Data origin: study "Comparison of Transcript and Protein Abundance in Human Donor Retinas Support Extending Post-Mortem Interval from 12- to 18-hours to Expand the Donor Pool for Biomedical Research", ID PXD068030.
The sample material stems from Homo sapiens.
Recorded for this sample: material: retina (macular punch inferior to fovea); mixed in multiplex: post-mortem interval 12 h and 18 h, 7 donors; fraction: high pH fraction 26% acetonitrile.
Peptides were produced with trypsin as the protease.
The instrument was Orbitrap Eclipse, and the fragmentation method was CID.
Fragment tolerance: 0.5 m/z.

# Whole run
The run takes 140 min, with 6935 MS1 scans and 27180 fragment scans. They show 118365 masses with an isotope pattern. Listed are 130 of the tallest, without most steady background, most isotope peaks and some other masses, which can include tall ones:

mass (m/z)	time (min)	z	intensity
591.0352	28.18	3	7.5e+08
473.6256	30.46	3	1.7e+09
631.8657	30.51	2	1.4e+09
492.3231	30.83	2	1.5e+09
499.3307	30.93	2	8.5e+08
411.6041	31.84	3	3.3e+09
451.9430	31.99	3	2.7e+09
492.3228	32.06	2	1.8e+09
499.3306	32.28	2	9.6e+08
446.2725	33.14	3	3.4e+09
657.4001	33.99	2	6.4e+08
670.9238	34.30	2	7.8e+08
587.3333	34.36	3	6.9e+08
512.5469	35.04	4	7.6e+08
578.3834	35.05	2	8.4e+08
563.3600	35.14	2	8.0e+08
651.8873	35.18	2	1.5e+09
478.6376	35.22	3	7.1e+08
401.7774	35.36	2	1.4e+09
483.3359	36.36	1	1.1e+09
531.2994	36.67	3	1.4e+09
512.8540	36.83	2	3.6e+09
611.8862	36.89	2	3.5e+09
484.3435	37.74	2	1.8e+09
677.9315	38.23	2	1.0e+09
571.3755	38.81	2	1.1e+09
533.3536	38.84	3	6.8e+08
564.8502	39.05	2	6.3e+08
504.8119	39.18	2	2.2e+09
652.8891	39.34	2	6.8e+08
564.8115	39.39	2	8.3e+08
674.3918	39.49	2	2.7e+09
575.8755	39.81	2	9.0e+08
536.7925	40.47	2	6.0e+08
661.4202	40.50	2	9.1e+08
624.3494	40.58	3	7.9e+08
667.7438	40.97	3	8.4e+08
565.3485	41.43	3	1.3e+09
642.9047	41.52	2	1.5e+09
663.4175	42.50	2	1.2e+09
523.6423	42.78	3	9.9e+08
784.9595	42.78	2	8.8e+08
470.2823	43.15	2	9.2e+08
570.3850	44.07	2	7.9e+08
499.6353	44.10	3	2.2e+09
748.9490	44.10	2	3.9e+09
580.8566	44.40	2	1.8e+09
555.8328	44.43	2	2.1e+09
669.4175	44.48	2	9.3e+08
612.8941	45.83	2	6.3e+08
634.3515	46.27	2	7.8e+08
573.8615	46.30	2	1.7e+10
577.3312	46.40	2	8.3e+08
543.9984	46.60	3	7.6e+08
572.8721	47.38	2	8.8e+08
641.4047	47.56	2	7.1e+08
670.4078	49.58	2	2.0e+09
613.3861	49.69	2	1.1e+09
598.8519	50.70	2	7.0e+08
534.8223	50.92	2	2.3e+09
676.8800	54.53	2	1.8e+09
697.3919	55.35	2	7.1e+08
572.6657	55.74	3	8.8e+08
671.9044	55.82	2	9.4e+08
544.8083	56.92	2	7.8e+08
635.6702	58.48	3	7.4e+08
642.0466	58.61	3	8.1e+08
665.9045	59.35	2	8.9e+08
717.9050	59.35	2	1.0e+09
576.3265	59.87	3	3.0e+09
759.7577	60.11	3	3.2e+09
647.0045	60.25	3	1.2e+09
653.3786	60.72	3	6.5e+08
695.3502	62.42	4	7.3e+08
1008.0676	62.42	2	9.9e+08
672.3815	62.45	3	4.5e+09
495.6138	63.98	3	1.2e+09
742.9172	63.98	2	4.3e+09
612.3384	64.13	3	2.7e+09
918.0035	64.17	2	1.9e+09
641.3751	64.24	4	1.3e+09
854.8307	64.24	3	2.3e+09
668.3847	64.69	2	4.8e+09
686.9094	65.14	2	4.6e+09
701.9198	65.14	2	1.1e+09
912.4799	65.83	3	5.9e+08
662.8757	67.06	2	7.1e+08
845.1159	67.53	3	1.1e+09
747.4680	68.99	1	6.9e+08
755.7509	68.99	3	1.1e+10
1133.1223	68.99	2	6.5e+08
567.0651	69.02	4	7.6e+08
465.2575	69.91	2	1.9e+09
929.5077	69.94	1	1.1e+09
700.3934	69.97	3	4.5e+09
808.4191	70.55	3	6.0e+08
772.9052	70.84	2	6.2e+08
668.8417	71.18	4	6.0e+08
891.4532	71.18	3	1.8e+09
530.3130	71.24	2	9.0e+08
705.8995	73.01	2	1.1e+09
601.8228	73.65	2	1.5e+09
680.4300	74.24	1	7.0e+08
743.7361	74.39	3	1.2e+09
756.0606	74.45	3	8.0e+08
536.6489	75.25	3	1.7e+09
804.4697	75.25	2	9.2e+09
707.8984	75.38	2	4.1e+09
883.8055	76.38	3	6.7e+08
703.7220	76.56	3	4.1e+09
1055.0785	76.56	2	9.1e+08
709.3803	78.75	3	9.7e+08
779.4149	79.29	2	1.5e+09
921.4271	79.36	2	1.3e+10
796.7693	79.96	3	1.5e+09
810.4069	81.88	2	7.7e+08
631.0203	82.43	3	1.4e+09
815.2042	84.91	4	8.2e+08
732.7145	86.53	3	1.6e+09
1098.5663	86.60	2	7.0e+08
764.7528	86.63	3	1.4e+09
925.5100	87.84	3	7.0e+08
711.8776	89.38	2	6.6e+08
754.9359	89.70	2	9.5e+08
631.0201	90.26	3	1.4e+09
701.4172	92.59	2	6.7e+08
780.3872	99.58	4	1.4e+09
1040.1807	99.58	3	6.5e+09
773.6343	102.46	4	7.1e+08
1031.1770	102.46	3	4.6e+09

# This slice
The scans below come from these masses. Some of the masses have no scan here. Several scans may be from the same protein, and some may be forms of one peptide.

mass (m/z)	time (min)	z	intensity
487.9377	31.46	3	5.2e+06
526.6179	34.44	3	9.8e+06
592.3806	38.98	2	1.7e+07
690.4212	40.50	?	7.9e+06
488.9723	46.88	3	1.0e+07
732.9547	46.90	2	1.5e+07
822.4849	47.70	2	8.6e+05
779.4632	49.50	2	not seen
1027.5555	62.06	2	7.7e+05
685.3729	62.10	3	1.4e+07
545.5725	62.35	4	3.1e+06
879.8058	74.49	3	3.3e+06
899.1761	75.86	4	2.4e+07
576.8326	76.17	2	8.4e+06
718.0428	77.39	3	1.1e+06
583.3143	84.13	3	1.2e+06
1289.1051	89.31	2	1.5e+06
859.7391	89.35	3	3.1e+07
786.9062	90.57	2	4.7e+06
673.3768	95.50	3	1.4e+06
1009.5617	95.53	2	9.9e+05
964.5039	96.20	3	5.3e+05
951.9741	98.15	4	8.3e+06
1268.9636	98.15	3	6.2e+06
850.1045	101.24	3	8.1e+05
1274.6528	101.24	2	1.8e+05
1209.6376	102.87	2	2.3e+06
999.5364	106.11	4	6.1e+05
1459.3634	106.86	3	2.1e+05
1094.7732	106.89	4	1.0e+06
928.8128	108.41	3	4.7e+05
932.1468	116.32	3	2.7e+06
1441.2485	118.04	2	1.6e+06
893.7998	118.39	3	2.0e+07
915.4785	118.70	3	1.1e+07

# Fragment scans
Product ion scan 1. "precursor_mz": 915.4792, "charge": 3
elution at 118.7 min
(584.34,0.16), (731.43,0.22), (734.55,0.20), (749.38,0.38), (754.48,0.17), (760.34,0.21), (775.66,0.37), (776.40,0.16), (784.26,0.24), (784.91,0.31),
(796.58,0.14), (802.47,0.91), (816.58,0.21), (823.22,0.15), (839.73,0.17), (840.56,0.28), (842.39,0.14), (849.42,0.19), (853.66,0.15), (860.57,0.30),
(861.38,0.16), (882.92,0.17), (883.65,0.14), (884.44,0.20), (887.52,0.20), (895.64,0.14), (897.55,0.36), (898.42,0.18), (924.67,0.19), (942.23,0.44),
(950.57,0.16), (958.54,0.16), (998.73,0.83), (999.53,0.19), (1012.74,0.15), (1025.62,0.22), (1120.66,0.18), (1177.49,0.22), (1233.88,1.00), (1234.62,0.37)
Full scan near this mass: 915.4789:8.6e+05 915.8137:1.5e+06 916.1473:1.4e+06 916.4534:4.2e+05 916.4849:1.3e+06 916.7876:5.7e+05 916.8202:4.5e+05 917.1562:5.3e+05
Peak labels: {"731.43": "y6-H2O", "749.38": "y6", "775.66": "b11-H2O²⁺", "784.26": "b11²⁺", "942.23": "b14²⁺", "998.73": "b15²⁺", "1120.66": "b17²⁺", "1177.49": "y10 or b18²⁺", "1233.88": "b19²⁺"}
Putative peptide: (tmtpro)-EITFENGEELTEEGLPFLILF
Certainty: low

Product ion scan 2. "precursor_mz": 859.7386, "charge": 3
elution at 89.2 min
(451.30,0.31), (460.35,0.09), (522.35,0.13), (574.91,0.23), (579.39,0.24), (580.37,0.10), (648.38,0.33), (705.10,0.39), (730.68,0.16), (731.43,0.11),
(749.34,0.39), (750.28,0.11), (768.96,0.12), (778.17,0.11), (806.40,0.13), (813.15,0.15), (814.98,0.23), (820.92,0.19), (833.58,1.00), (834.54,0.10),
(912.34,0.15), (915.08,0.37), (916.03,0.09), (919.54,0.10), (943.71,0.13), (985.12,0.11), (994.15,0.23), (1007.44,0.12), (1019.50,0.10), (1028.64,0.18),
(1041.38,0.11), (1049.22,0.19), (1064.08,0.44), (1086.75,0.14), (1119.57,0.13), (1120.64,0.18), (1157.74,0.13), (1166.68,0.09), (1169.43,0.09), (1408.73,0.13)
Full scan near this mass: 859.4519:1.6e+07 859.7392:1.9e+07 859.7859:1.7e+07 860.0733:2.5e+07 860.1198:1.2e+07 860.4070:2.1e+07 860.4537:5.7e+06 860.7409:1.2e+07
Peak labels: {"574.91": "b8²⁺", "579.39": "a3", "648.38": "b9²⁺", "705.10": "b10²⁺", "749.34": "y7", "750.28": "y7 iso1", "768.96": "b11²⁺", "806.40": "b5", "833.58": "b12²⁺", "912.34": "y8", "915.08": "b13²⁺", "919.54": "b6", "943.71": "b14²⁺", "985.12": "b15-H2O²⁺", "994.15": "b15²⁺", "1041.38": "y9", "1049.22": "b16-H2O²⁺", "1086.75": "b17²⁺", "1120.64": "a8", "1157.74": "b18-H2O²⁺", "1166.68": "b18²⁺", "1169.43": "y10", "1408.73": "b10"}
Putative peptide: (tmtpro)-AAC(cam)AQLNDFLQEYGTQGC(cam)QV
Certainty: high

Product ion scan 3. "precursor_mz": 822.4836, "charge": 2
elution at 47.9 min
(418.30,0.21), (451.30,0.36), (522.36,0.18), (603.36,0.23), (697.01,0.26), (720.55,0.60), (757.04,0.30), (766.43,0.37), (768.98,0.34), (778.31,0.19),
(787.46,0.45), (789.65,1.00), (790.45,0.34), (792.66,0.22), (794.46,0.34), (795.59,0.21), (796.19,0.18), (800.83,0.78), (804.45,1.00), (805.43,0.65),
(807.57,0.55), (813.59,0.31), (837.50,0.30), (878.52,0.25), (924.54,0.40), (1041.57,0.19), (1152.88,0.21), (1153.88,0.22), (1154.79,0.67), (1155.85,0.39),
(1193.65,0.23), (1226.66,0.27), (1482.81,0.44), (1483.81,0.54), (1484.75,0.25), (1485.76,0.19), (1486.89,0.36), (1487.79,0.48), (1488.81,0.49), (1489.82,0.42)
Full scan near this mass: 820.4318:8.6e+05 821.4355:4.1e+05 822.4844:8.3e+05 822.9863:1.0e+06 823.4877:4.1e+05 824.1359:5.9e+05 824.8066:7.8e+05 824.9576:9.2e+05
Peak labels: {"418.30": "b1", "451.30": "y1", "522.36": "y2", "603.36": "b3", "720.55": "y4", "766.43": "b4", "807.57": "y5", "813.59": "parent-H2O²⁺", "837.50": "b5", "878.52": "y6", "924.54": "b6", "1041.57": "y7", "1193.65": "b9", "1226.66": "y9"}
Putative peptide: (tmtpro)-LGQYASPTAK(tmtpro)
Certainty: very high

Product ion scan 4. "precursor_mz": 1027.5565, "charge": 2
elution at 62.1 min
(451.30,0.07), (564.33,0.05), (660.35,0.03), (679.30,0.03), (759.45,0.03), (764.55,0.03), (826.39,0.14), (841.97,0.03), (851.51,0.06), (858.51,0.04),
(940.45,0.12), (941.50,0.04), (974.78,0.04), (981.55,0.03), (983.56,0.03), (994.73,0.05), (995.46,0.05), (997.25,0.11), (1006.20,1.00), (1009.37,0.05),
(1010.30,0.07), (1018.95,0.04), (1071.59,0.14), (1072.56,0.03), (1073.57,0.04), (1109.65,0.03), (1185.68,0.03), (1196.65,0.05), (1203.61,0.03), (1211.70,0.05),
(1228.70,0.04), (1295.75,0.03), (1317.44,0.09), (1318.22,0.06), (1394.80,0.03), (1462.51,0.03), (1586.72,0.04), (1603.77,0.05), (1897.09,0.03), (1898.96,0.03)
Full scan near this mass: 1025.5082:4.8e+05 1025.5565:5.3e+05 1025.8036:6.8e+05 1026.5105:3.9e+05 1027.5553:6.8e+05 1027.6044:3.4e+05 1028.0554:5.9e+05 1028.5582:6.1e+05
Peak labels: {"451.30": "y1", "564.33": "y2", "660.35": "y3-NH3", "764.55": "y4", "826.39": "b4", "851.51": "y5", "983.56": "b5", "1071.59": "y7", "1072.56": "y7 iso1", "1185.68": "b7-H2O", "1203.61": "b7", "1211.70": "y8-NH3", "1228.70": "y8", "1586.72": "b11-NH3"}
Putative peptide: (tmtpro)-ENYDR(cit)GYSSLLK(tmtpro)
Certainty: high

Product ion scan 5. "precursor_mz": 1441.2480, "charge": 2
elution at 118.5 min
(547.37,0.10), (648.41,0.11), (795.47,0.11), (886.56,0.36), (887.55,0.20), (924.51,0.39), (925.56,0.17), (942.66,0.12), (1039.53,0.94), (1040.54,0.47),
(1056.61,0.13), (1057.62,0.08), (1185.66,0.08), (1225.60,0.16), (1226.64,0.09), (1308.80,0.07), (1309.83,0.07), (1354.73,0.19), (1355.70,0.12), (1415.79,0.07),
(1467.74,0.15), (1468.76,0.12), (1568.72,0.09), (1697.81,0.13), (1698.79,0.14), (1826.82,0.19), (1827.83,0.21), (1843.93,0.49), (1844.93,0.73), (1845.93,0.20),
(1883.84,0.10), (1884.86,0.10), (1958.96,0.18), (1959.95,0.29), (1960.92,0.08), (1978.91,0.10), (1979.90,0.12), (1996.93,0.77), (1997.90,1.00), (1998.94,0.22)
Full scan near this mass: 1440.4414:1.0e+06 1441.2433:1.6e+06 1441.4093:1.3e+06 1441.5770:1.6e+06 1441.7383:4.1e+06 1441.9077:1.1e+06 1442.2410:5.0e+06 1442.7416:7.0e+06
Peak labels: {"547.37": "b2", "648.41": "b3", "795.47": "b4", "886.56": "y7", "887.55": "y7 iso1", "924.51": "b5", "925.56": "b5 iso1", "1056.61": "y9", "1057.62": "y9 iso1", "1185.66": "y10", "1415.79": "y12", "1843.93": "y16", "1978.91": "b15-NH3", "1979.90": "b15-NH3 iso1"}
Putative peptide: (tmtpro)-EITFENGEELTEEGLPFLILFH
Certainty: high

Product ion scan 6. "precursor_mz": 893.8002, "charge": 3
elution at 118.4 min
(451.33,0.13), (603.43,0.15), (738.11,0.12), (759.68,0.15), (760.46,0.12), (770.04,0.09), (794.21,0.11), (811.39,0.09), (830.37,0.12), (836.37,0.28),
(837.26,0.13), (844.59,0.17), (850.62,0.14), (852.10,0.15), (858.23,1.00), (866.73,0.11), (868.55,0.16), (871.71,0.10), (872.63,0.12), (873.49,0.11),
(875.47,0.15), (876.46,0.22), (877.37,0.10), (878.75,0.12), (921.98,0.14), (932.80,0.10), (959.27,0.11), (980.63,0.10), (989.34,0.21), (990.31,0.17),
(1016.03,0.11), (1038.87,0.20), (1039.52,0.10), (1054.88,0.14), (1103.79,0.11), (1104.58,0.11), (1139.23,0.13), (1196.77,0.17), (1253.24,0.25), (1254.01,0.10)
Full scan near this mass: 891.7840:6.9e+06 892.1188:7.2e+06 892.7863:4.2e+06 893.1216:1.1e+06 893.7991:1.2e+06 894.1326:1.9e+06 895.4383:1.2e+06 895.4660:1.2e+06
Peak labels: {"603.43": "y4", "738.11": "b11²⁺", "759.68": "b4", "858.23": "b13-H2O²⁺", "872.63": "b5", "980.63": "b15-H2O²⁺", "1039.52": "b16²⁺", "1103.79": "b17²⁺", "1196.77": "b18²⁺", "1253.24": "b19²⁺"}
Putative peptide: (tmtpro)-LILDISADSEIEENMVEWLR
Certainty: low

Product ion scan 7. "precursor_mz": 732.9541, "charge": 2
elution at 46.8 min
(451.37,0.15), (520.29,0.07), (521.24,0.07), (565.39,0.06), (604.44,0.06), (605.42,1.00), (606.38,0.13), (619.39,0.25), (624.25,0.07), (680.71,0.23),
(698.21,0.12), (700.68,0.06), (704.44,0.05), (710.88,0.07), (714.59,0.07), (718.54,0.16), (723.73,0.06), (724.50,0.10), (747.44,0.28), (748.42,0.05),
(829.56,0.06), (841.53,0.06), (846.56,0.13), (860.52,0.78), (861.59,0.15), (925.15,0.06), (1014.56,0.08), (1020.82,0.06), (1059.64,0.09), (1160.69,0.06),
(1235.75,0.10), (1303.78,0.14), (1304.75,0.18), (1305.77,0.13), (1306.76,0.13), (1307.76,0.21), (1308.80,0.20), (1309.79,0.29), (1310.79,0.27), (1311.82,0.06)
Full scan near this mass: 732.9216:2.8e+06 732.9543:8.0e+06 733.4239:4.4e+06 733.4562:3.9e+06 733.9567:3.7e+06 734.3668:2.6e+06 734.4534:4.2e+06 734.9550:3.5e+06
Peak labels: {"451.37": "y1", "520.29": "b2", "605.42": "y3", "606.38": "y3 iso1", "619.39": "b3", "718.54": "y4", "747.44": "b4", "748.42": "b4 iso1", "829.56": "y5-NH3", "846.56": "y5", "860.52": "b5", "861.59": "b5 iso1", "1014.56": "b7", "1059.64": "y7"}
Putative peptide: (tmtpro)-TNVQLPGK(tmtpro)
Certainty: very high

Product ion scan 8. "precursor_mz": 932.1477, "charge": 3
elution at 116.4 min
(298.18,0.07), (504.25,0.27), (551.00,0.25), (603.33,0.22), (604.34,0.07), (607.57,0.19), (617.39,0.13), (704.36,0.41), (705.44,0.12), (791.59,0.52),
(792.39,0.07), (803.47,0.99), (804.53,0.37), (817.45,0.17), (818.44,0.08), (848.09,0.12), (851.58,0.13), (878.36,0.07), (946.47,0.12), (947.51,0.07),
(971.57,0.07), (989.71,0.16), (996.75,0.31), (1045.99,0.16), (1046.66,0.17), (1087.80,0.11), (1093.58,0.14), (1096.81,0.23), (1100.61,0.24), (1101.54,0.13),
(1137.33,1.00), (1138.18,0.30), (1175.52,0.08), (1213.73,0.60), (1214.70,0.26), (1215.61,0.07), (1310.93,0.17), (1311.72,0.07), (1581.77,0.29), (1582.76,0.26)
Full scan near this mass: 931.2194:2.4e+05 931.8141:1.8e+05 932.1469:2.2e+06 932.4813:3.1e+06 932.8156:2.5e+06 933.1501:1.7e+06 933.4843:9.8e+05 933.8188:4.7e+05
Peak labels: {"504.25": "y4", "551.00": "b7²⁺", "603.33": "y5", "604.34": "y5 iso1", "607.57": "b8²⁺", "617.39": "b3", "704.36": "y6", "705.44": "y6 iso1", "791.59": "y13²⁺", "803.47": "b4", "804.53": "b4 iso1", "817.45": "y7", "818.44": "y7 iso1", "848.09": "y14²⁺", "851.58": "b12²⁺", "946.47": "y8", "947.51": "y8 iso1", "971.57": "b6", "989.71": "b14²⁺", "996.75": "y17²⁺", "1045.99": "b15²⁺", "1087.80": "b16-H2O²⁺", "1093.58": "y9", "1096.81": "b16²⁺", "1100.61": "b7", "1101.54": "b7 iso1", "1137.33": "b17-H2O²⁺", "1213.73": "b8", "1214.70": "b8 iso1", "1310.93": "b20²⁺", "1581.77": "y13", "1582.76": "y13 iso1"}
Putative peptide: (tmtpro)-LQAWPAELPDEFFELTVDDVR
Certainty: very high

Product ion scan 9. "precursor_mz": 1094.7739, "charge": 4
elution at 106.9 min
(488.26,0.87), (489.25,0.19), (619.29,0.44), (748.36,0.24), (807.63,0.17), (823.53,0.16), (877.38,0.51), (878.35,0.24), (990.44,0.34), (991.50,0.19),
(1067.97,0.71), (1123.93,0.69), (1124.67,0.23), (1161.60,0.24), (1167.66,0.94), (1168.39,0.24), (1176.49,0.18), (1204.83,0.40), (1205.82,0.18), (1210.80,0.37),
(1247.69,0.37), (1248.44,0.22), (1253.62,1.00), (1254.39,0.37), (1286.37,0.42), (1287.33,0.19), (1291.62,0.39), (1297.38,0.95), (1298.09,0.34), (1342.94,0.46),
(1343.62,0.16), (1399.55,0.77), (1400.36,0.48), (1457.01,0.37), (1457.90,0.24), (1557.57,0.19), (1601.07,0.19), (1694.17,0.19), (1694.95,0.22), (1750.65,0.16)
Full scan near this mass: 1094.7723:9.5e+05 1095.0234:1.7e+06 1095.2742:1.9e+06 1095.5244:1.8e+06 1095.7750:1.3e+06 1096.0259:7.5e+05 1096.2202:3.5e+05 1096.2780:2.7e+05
Peak labels: {"488.26": "y4", "489.25": "y4 iso1", "619.29": "y5", "748.36": "y6", "823.53": "b4", "877.38": "y7", "878.35": "y7 iso1", "990.44": "y8", "991.50": "y8 iso1", "1124.67": "b7", "1176.49": "y9", "1204.83": "b19²⁺", "1286.37": "b20²⁺", "1342.94": "b21²⁺", "1399.55": "b22²⁺", "1457.01": "b23²⁺", "1557.57": "b25²⁺", "1601.07": "b26²⁺", "1694.17": "b27²⁺", "1750.65": "b28²⁺"}
Putative peptide: (tmtpro)-EYLIMGLDGATYDLEGHPQYLLDSNSWIEEMPSER
Certainty: high

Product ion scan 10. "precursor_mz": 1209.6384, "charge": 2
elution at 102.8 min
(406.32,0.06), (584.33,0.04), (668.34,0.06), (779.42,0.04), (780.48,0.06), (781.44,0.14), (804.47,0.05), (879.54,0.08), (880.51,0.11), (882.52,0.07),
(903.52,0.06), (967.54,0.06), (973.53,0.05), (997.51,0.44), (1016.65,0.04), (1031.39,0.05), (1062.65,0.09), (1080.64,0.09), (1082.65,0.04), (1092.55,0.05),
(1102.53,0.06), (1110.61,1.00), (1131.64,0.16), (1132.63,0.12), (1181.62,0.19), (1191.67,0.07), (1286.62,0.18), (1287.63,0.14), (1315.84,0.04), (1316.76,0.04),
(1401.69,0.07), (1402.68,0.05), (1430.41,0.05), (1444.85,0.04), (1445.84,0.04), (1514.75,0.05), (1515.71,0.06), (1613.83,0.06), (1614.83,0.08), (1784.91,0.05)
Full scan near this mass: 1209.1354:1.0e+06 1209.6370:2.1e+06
Peak labels: {"406.32": "b1", "804.47": "b5", "903.52": "b6", "973.53": "y8", "997.51": "y18-H2O²⁺", "1016.65": "b7", "1102.53": "y9", "1131.64": "b8", "1132.63": "b8 iso1", "1286.62": "y11", "1287.63": "y11 iso1", "1315.84": "b10", "1316.76": "b10 iso1", "1401.69": "y12", "1402.68": "y12 iso1", "1444.85": "b11", "1445.84": "b11 iso1", "1514.75": "y13", "1515.71": "y13 iso1", "1613.83": "y14"}
Putative peptide: (tmtpro)-TPMGIVLDALEQQEEGINR picked at isotope +1
Certainty: high

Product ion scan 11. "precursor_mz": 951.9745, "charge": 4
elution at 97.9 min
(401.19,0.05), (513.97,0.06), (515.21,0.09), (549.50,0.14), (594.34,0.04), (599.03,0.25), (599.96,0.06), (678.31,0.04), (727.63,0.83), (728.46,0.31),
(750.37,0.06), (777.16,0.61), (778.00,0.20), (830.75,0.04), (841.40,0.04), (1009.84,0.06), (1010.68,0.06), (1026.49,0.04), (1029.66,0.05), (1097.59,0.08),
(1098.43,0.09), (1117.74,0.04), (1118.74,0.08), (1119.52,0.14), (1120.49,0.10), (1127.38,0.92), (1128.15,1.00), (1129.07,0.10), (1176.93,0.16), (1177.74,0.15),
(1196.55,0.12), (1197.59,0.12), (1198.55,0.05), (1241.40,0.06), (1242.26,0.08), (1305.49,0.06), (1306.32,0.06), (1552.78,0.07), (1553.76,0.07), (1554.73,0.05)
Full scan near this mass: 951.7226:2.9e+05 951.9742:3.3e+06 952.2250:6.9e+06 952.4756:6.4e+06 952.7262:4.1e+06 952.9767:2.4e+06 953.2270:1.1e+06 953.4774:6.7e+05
Peak labels: {"401.19": "y3", "515.21": "y4", "549.50": "b7²⁺", "594.34": "b2", "599.03": "b8²⁺", "678.31": "y5", "727.63": "b10²⁺", "750.37": "b4", "777.16": "b11²⁺", "841.40": "y6", "1009.84": "b16²⁺", "1026.49": "b6", "1097.59": "b7", "1119.52": "y8", "1120.49": "y8 iso1", "1127.38": "y20²⁺", "1176.93": "y21²⁺", "1196.55": "b8", "1241.40": "y22²⁺", "1305.49": "y23²⁺", "1552.78": "b11", "1553.76": "b11 iso1"}
Putative peptide: (tmtpro)-EC(cam)VGFEAVQEVPVGLVQPASATLYDYYNPER
Certainty: high

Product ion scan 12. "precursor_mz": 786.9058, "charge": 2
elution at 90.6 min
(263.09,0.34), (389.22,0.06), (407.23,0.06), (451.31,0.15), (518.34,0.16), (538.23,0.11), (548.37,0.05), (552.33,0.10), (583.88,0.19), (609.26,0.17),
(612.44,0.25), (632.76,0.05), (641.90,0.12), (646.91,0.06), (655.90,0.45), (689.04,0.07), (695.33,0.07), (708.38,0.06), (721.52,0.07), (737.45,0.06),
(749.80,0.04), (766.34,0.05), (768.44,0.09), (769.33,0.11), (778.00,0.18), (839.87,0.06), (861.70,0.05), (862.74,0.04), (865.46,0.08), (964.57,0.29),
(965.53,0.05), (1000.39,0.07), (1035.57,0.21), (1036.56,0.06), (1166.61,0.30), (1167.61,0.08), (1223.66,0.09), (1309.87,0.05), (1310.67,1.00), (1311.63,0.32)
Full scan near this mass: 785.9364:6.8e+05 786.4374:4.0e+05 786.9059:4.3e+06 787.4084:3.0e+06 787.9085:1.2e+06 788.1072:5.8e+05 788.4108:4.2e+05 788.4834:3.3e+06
Peak labels: {"263.09": "y2", "389.22": "y4-H2O", "407.23": "y4", "538.23": "y5", "609.26": "y6", "708.38": "y7", "766.34": "b4", "778.00": "parent-H2O²⁺", "865.46": "b5", "964.57": "b6", "965.53": "b6 iso1", "1035.57": "b7", "1036.56": "b7 iso1", "1166.61": "b8", "1167.61": "b8 iso1", "1223.66": "b9", "1310.67": "b10", "1311.63": "b10 iso1"}
Putative peptide: (tmtpro)-QGEFVVAMGSPF
Certainty: very high

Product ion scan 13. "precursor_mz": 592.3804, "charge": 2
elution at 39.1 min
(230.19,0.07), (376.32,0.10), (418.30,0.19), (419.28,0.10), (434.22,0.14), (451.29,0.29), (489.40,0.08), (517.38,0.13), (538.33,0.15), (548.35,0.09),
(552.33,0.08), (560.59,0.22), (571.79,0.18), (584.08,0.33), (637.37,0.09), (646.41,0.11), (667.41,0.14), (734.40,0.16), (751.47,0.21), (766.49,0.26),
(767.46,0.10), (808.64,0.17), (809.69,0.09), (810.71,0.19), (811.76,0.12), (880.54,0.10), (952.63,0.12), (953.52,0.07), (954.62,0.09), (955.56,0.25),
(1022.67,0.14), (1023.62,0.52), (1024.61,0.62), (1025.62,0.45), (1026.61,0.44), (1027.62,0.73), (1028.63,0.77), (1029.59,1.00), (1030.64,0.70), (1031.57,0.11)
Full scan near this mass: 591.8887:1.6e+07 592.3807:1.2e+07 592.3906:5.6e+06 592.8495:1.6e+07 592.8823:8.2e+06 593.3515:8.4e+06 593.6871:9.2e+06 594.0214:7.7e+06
Peak labels: -
Putative peptide: no peptide assigned

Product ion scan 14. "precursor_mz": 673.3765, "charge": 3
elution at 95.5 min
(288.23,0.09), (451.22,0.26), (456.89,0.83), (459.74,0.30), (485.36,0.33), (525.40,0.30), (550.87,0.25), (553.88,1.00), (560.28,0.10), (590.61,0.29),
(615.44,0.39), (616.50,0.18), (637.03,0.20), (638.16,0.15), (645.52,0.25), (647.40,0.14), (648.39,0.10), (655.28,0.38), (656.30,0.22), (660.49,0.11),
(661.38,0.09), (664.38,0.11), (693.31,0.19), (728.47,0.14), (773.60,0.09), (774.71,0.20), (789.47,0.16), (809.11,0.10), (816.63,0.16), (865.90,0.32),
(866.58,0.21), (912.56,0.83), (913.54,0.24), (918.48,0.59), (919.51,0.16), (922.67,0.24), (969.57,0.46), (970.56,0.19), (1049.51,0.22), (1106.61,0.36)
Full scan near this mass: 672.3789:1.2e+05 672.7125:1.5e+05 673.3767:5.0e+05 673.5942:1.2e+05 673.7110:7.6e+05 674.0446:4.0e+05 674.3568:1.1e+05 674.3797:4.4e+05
Peak labels: {"288.23": "y2", "456.89": "y8²⁺", "459.74": "b5²⁺", "485.36": "y9²⁺", "525.40": "b6²⁺", "550.87": "y10²⁺", "553.88": "b7²⁺", "615.44": "y5 or y11²⁺", "637.03": "b9-H2O²⁺", "660.49": "b3", "728.47": "y6", "789.47": "b4", "816.63": "b12²⁺", "865.90": "b13²⁺", "912.56": "y8", "913.54": "y8 iso1", "918.48": "b5", "919.51": "b5 iso1", "922.67": "b14²⁺", "969.57": "y9", "970.56": "y9 iso1", "1049.51": "b6", "1106.61": "b7"}
Putative peptide: (tmtpro)-IELEEMGPSLDLVLR
Certainty: very high

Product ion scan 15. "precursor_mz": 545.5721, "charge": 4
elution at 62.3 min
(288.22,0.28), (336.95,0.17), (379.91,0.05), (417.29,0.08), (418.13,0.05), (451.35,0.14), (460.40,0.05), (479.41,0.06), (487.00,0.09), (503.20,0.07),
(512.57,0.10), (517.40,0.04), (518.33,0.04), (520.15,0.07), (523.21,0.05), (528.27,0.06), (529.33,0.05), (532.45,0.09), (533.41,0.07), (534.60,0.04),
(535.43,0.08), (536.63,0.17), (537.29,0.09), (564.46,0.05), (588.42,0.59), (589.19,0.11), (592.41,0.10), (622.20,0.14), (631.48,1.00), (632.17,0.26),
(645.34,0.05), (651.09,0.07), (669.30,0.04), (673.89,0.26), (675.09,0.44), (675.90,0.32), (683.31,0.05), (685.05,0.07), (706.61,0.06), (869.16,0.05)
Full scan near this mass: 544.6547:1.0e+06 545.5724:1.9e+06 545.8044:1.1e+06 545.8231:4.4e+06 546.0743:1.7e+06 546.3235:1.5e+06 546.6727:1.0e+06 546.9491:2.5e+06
Peak labels: {"288.22": "y2", "417.29": "y3", "512.57": "b8³⁺", "532.45": "y4", "588.42": "b10³⁺", "631.48": "b11³⁺", "645.34": "y5"}
Putative peptide: (tmtpro)-RK(tmtpro)DEIQGVIDEIR
Certainty: low

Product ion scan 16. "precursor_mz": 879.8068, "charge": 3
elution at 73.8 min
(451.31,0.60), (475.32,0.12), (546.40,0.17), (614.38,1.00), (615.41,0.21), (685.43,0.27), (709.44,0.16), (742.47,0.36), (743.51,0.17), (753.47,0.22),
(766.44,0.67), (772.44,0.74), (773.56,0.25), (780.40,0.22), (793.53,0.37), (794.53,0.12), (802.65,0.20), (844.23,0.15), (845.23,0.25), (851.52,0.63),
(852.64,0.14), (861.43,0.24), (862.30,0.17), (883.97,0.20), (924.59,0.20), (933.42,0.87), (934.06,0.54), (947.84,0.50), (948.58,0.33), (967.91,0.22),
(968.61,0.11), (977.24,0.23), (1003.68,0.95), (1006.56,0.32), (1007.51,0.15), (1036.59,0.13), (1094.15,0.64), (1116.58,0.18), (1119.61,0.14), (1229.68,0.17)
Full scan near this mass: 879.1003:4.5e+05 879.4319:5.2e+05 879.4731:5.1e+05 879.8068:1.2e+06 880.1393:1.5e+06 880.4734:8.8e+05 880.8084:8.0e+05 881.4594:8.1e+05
Peak labels: {"451.31": "y1", "475.32": "b2", "546.40": "b3", "614.38": "y2", "685.43": "y3", "742.47": "b5-H2O", "743.51": "b5-H2O iso1", "772.44": "y4", "773.56": "y4 iso1", "793.53": "b13-H2O²⁺", "802.65": "b13²⁺", "883.97": "b14²⁺", "924.59": "b15-H2O²⁺", "933.42": "b15²⁺", "977.24": "b16²⁺", "1003.68": "b7 or b17-H2O²⁺", "1094.15": "b18²⁺", "1116.58": "b8", "1229.68": "b9"}
Putative peptide: (tmtpro)-GIAGR(cit)QDILDDSGYVSAYK(tmtpro)
Certainty: very high

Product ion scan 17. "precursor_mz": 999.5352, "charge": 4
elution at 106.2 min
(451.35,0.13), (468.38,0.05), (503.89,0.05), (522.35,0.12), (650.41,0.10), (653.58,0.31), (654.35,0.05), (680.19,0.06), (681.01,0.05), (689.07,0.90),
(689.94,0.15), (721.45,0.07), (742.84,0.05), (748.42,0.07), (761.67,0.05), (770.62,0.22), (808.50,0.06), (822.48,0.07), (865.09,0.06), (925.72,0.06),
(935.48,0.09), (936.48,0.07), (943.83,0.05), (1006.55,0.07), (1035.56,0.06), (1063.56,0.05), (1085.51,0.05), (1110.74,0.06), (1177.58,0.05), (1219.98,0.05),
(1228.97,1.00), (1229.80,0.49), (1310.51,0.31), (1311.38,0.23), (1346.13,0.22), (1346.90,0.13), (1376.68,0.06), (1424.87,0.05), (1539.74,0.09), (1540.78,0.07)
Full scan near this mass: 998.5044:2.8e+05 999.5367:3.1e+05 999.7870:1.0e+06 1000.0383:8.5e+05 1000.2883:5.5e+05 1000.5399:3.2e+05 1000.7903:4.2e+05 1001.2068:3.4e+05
Peak labels: {"451.35": "y1", "522.35": "y2", "650.41": "y3", "653.58": "b10²⁺", "689.07": "b11²⁺", "721.45": "y4", "770.62": "b12²⁺", "822.48": "b5", "935.48": "b6", "936.48": "b6 iso1", "1006.55": "b7", "1035.56": "y7", "1063.56": "b8", "1177.58": "b9", "1228.97": "y20²⁺", "1310.51": "y21²⁺", "1346.13": "y22²⁺", "1376.68": "b11", "1539.74": "b12", "1540.78": "b12 iso1"}
Putative peptide: (tmtpro)-YGPEALAGNQAYPSLLEAQEDVLLLDAQAQAK(tmtpro)
Certainty: high

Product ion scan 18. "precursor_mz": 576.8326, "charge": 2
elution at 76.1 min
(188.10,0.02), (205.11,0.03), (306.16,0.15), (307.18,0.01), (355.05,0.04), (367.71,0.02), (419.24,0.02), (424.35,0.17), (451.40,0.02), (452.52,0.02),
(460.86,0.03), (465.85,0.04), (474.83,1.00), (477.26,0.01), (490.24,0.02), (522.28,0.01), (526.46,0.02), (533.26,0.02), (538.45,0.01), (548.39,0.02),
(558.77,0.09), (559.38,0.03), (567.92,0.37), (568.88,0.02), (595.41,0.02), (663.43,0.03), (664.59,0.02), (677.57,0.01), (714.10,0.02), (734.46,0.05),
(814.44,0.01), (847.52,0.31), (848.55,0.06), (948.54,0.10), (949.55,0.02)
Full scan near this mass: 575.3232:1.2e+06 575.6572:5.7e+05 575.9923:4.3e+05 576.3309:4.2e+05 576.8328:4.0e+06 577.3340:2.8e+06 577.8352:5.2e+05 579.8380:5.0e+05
Peak labels: {"205.11": "y1", "306.16": "y2", "419.24": "y3", "490.24": "y4", "567.92": "parent-H2O²⁺", "663.43": "b4", "734.46": "b5", "847.52": "b6", "848.55": "b6 iso1", "948.54": "b7", "949.55": "b7 iso1"}
Putative peptide: (tmtpro)-ATSVALTW
Certainty: very high

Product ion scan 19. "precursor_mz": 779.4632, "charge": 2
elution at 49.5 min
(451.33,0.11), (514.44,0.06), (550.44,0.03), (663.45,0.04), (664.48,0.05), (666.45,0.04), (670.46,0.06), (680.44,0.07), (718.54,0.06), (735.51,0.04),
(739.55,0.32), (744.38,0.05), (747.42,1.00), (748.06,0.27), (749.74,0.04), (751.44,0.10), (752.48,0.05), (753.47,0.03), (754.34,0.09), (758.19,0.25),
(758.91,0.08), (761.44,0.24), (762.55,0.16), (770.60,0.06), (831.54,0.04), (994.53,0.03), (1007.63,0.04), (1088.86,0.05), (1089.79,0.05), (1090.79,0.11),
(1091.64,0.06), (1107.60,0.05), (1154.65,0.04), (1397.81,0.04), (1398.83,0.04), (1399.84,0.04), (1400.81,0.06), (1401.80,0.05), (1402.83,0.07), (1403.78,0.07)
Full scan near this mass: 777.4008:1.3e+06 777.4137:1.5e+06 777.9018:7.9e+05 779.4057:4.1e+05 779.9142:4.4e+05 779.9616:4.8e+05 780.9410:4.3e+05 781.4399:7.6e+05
Peak labels: {"451.33": "y1", "718.54": "b4", "770.60": "parent-H2O²⁺", "831.54": "b5", "1090.79": "b7-NH3", "1091.64": "b7-NH3 iso1", "1107.60": "b7", "1154.65": "y7"}
Putative peptide: (tmtpro)-VSQVIM(ox)EK(tmtpro)
Certainty: high

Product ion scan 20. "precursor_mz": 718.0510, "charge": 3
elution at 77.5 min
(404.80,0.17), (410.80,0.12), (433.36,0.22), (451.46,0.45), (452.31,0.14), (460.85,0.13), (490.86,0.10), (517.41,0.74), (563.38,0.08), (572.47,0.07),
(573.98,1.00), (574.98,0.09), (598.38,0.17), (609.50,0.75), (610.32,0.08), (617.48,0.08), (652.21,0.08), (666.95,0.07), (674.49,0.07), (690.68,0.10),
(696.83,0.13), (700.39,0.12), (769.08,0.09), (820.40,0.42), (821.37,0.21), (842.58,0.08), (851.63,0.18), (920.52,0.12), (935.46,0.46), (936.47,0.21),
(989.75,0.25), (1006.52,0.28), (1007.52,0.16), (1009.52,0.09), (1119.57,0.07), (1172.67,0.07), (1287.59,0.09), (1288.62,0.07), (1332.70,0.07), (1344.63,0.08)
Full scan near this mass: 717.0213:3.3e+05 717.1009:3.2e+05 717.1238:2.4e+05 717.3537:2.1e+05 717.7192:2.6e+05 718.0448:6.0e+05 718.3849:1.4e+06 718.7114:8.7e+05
Peak labels: {"410.80": "y6²⁺", "460.85": "b6²⁺", "517.41": "b7²⁺", "563.38": "y4", "573.98": "b8²⁺", "609.50": "b9²⁺", "820.40": "y6", "920.52": "b6", "935.46": "y7", "936.47": "y7 iso1", "989.75": "b15²⁺", "1006.52": "y8", "1007.52": "y8 iso1", "1119.57": "y9", "1332.70": "b10"}
Putative peptide: (tmtpro)-EQATSVLLADPC(cam)FQLR
Certainty: high

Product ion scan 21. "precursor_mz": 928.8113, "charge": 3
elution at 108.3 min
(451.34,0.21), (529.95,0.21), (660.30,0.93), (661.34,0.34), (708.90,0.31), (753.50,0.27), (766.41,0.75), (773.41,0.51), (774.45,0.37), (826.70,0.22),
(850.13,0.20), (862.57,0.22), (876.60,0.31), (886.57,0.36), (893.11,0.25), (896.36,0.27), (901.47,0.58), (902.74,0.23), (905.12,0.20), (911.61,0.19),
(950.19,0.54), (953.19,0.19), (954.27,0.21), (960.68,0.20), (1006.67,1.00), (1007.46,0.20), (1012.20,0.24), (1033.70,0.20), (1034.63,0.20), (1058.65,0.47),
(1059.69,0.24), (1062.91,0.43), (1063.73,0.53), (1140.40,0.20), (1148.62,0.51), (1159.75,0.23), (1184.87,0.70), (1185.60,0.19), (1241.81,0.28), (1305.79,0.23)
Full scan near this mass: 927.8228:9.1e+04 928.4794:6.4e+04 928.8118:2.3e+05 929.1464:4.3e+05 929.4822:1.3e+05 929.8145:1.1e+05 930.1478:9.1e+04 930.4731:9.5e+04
Peak labels: {"529.95": "b8²⁺", "660.30": "y5", "661.34": "y5 iso1", "753.50": "b12²⁺", "773.41": "y6", "876.60": "b14²⁺", "886.57": "y7", "911.61": "y15-H2O²⁺", "950.19": "b15²⁺", "1006.67": "b16²⁺", "1033.70": "y8", "1058.65": "b8", "1059.69": "b8 iso1", "1062.91": "b17²⁺", "1148.62": "y9", "1159.75": "b9", "1184.87": "b19²⁺", "1305.79": "b21²⁺"}
Putative peptide: (tmtpro)-VVVANSALTC(cam)ADMDFLLNELER
Certainty: high

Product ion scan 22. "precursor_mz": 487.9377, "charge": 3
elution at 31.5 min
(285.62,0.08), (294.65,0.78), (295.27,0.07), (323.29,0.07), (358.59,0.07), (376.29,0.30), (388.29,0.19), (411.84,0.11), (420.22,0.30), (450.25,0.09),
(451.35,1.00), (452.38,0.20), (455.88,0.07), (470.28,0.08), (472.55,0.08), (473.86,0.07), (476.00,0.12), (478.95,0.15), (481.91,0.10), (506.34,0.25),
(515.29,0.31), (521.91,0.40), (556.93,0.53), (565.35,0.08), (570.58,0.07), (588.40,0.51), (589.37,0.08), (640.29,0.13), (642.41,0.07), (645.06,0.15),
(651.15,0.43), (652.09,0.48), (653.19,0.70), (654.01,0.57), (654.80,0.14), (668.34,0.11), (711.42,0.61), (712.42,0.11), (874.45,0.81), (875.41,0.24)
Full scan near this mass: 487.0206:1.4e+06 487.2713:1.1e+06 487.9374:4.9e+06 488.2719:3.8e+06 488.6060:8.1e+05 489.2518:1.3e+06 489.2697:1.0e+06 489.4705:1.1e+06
Peak labels: {"376.29": "y3²⁺", "411.84": "y4²⁺", "420.22": "b1", "451.35": "y1", "452.38": "y1 iso1", "481.91": "parent-H2O³⁺", "506.34": "b6²⁺", "521.91": "y6²⁺", "588.40": "y2", "589.37": "y2 iso1", "640.29": "b3", "711.42": "b4", "712.42": "b4 iso1", "874.45": "b5", "875.41": "b5 iso1"}
Putative peptide: (tmtpro)-N(deam)GYAYHK(tmtpro)
Certainty: very high

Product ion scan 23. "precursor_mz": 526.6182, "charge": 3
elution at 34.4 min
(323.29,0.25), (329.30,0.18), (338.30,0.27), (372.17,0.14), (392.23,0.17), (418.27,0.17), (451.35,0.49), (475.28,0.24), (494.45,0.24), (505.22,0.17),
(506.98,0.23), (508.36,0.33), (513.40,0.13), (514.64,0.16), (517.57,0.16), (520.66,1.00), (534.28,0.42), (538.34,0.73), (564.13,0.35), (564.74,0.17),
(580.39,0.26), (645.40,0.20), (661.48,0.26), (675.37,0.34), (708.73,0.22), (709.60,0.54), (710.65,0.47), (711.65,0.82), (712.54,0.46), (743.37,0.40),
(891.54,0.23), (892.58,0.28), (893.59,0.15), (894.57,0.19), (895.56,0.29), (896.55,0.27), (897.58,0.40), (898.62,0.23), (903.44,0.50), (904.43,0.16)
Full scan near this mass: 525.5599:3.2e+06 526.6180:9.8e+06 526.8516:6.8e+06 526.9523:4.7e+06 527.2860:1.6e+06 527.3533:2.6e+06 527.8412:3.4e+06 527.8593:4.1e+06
Peak labels: {"338.30": "y3²⁺", "372.17": "b4²⁺", "418.27": "y4²⁺", "451.35": "y1", "538.34": "y2", "564.13": "b7²⁺", "580.39": "b3", "675.37": "y3", "743.37": "b4", "903.44": "b5", "904.43": "b5 iso1"}
Putative peptide: (tmtpro)-GFAYC(cam)HSK(tmtpro)
Certainty: very high

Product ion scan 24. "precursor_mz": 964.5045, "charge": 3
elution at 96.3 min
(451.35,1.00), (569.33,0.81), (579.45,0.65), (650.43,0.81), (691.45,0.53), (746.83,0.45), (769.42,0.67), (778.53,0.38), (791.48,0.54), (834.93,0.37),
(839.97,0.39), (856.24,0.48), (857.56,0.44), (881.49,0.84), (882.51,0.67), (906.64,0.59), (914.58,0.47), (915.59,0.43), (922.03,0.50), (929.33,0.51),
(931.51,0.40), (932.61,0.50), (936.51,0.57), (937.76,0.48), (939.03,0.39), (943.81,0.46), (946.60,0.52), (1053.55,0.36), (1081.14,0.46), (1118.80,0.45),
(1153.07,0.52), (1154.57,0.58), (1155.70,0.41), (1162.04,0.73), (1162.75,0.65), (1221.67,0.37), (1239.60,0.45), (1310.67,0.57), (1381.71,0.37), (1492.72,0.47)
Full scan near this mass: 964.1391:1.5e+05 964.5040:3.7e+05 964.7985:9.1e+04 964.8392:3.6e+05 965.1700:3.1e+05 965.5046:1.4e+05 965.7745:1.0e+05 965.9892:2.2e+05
Peak labels: {"451.35": "y1", "569.33": "b2", "579.45": "y2", "650.43": "y3", "691.45": "y9²⁺", "769.42": "b4", "778.53": "y4", "791.48": "y11²⁺", "906.64": "y5", "1053.55": "y6", "1154.57": "y7", "1155.70": "y7 iso1", "1162.04": "y18²⁺", "1239.60": "b8", "1310.67": "b9", "1381.71": "y9"}
Putative peptide: (tmtpro)-C(triox)IEALDELASLQVTM(ox)QQAQK(tmtpro)
Certainty: high

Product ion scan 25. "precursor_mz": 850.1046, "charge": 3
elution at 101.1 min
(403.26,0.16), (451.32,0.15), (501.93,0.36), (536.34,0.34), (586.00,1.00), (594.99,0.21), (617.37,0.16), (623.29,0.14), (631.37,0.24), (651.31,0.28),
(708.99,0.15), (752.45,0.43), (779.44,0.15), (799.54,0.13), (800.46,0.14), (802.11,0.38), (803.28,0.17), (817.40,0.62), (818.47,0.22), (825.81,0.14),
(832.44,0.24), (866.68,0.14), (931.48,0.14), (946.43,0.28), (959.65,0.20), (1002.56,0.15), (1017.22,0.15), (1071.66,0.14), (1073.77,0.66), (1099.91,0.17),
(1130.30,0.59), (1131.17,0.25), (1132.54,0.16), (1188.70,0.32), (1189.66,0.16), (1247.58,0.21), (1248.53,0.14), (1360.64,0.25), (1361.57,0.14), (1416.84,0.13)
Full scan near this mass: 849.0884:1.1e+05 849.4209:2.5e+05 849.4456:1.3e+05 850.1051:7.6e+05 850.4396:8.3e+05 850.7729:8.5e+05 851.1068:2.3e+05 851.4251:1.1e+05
Peak labels: {"403.26": "y3", "501.93": "b6²⁺", "594.99": "b8²⁺", "617.37": "b3", "631.37": "y5", "651.31": "b9²⁺", "708.99": "b10²⁺", "800.46": "y14-H2O²⁺ or y7-NH3", "802.11": "b11²⁺", "817.40": "y7", "818.47": "y7 iso1", "866.68": "b12²⁺", "931.48": "b5", "946.43": "y8", "959.65": "b14²⁺", "1002.56": "b6", "1017.22": "b15²⁺", "1071.66": "b7-H2O", "1073.77": "b16²⁺", "1130.30": "b17²⁺", "1132.54": "y9", "1188.70": "b8", "1189.66": "b8 iso1", "1247.58": "y10", "1248.53": "y10 iso1", "1360.64": "y11", "1361.57": "y11 iso1", "1416.84": "b10"}
Putative peptide: (tmtpro)-IAQWQASVLDWEGEDILDR
Certainty: very high

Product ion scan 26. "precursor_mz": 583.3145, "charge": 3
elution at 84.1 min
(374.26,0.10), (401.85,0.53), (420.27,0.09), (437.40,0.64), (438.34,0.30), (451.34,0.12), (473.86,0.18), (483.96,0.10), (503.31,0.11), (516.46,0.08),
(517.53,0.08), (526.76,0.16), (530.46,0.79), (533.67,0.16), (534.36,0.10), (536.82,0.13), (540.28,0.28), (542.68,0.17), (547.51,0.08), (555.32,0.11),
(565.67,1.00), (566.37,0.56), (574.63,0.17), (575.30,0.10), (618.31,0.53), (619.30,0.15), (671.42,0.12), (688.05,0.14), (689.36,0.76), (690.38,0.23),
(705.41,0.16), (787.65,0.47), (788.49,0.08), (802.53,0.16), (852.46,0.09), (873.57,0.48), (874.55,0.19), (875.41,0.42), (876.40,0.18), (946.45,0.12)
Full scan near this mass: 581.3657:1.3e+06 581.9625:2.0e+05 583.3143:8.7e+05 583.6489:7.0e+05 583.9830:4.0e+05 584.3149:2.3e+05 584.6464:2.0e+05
Peak labels: {"374.26": "y3", "437.40": "b6²⁺", "473.86": "y8²⁺", "503.31": "y4", "530.46": "y9²⁺ or b7²⁺", "565.67": "b8²⁺", "618.31": "y5", "619.30": "y5 iso1", "671.42": "b4-H2O", "688.05": "b10²⁺", "689.36": "y6", "690.38": "y6 iso1", "787.65": "b12²⁺", "802.53": "b5", "873.57": "b6", "874.55": "b6 iso1", "875.41": "y7", "876.40": "y7 iso1", "946.45": "y8"}
Putative peptide: (tmtpro)-AAELLAWADEQAR
Certainty: very high

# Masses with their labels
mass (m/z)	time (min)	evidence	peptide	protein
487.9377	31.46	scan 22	(tmtpro)-N(deam)GYAYHK(tmtpro)	CNTN1
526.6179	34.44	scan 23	(tmtpro)-GFAYC(cam)HSK(tmtpro)	RDH12
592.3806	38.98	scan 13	unknown	-
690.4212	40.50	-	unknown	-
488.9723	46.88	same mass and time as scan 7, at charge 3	(tmtpro)-TNVQLPGK(tmtpro)	RDH12
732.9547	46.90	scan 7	(tmtpro)-TNVQLPGK(tmtpro)	RDH12
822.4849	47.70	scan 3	(tmtpro)-LGQYASPTAK(tmtpro)	C4A (or a close relative)
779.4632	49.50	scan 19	(tmtpro)-VSQVIM(ox)EK(tmtpro)	PSIP1
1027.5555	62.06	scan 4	(tmtpro)-ENYDR(cit)GYSSLLK(tmtpro)	DDX5
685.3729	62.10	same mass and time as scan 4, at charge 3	(tmtpro)-ENYDR(cit)GYSSLLK(tmtpro)	DDX5
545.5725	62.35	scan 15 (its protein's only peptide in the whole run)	(tmtpro)-RK(tmtpro)DEIQGVIDEIR (uncertain)	MSH3, if the peptide is right (rests on one peptide)
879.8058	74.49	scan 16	(tmtpro)-GIAGR(cit)QDILDDSGYVSAYK(tmtpro)	TPPP3
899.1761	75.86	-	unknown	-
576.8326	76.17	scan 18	(tmtpro)-ATSVALTW	CNTN1
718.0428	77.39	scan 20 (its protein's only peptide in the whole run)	(tmtpro)-EQATSVLLADPC(cam)FQLR	RNF123 (rests on one peptide)
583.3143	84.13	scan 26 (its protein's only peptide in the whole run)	(tmtpro)-AAELLAWADEQAR	TREX2 (rests on one peptide)
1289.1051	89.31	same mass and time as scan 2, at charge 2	(tmtpro)-AAC(cam)AQLNDFLQEYGTQGC(cam)QV	C4A (or a close relative)
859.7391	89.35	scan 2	(tmtpro)-AAC(cam)AQLNDFLQEYGTQGC(cam)QV	C4A (or a close relative)
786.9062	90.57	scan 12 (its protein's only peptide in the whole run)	(tmtpro)-QGEFVVAMGSPF	HTRA2 (rests on one peptide)
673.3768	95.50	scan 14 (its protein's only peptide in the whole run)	(tmtpro)-IELEEMGPSLDLVLR	RPF2 (rests on one peptide)
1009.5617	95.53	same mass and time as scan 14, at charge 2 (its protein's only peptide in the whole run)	(tmtpro)-IELEEMGPSLDLVLR	RPF2 (rests on one peptide)
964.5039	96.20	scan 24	(tmtpro)-C(triox)IEALDELASLQVTM(ox)QQAQK(tmtpro)	PSIP1
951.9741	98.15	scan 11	(tmtpro)-EC(cam)VGFEAVQEVPVGLVQPASATLYDYYNPER	C4A (or a close relative)
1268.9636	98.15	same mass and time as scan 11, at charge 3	(tmtpro)-EC(cam)VGFEAVQEVPVGLVQPASATLYDYYNPER	C4A (or a close relative)
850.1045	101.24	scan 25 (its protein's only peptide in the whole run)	(tmtpro)-IAQWQASVLDWEGEDILDR	ARHGEF9 (rests on one peptide)
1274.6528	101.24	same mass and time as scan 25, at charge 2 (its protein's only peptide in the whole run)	(tmtpro)-IAQWQASVLDWEGEDILDR	ARHGEF9 (rests on one peptide)
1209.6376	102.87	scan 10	(tmtpro)-TPMGIVLDALEQQEEGINR picked at isotope +1	ARL6IP5
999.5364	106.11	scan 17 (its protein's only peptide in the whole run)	(tmtpro)-YGPEALAGNQAYPSLLEAQEDVLLLDAQAQAK(tmtpro)	CUL7 (rests on one peptide)
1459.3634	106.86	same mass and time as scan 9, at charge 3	(tmtpro)-EYLIMGLDGATYDLEGHPQYLLDSNSWIEEMPSER	C4A (or a close relative)
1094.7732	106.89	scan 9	(tmtpro)-EYLIMGLDGATYDLEGHPQYLLDSNSWIEEMPSER	C4A (or a close relative)
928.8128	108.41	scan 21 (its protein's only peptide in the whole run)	(tmtpro)-VVVANSALTC(cam)ADMDFLLNELER	CSAD (rests on one peptide)
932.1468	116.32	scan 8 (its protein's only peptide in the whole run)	(tmtpro)-LQAWPAELPDEFFELTVDDVR	ASPSCR1 (rests on one peptide)
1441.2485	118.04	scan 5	(tmtpro)-EITFENGEELTEEGLPFLILFH	ERP44
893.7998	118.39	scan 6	(tmtpro)-LILDISADSEIEENMVEWLR (uncertain)	CUL5, if the peptide is right
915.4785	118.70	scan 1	(tmtpro)-EITFENGEELTEEGLPFLILF (uncertain)	ERP44, if the peptide is right

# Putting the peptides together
- Scans 2, 3, 9 and 11: 4 peptides of Complement C4-A (C4A, P0C0L4). These scans cover residues 691-700, 1534-1564, 1682-1716 and 1725-1744 of its 1744 residues. Each could also come from a close relative.
- Scans 7 and 23: 2 peptides of Retinol dehydrogenase 12 (RDH12, Q96NR8). These scans cover residues 33-40 and 197-204 of its 316 residues.
- Scans 18 and 22: 2 peptides of Contactin-1 (CNTN1, Q12860). These scans cover residues 367-373 and 617-624 of its 1018 residues.
- Scans 19 and 24: 2 peptides of PC4 and SFRS1-interacting protein (PSIP1, O75475). These scans cover residues 373-392 and 408-415 of its 530 residues.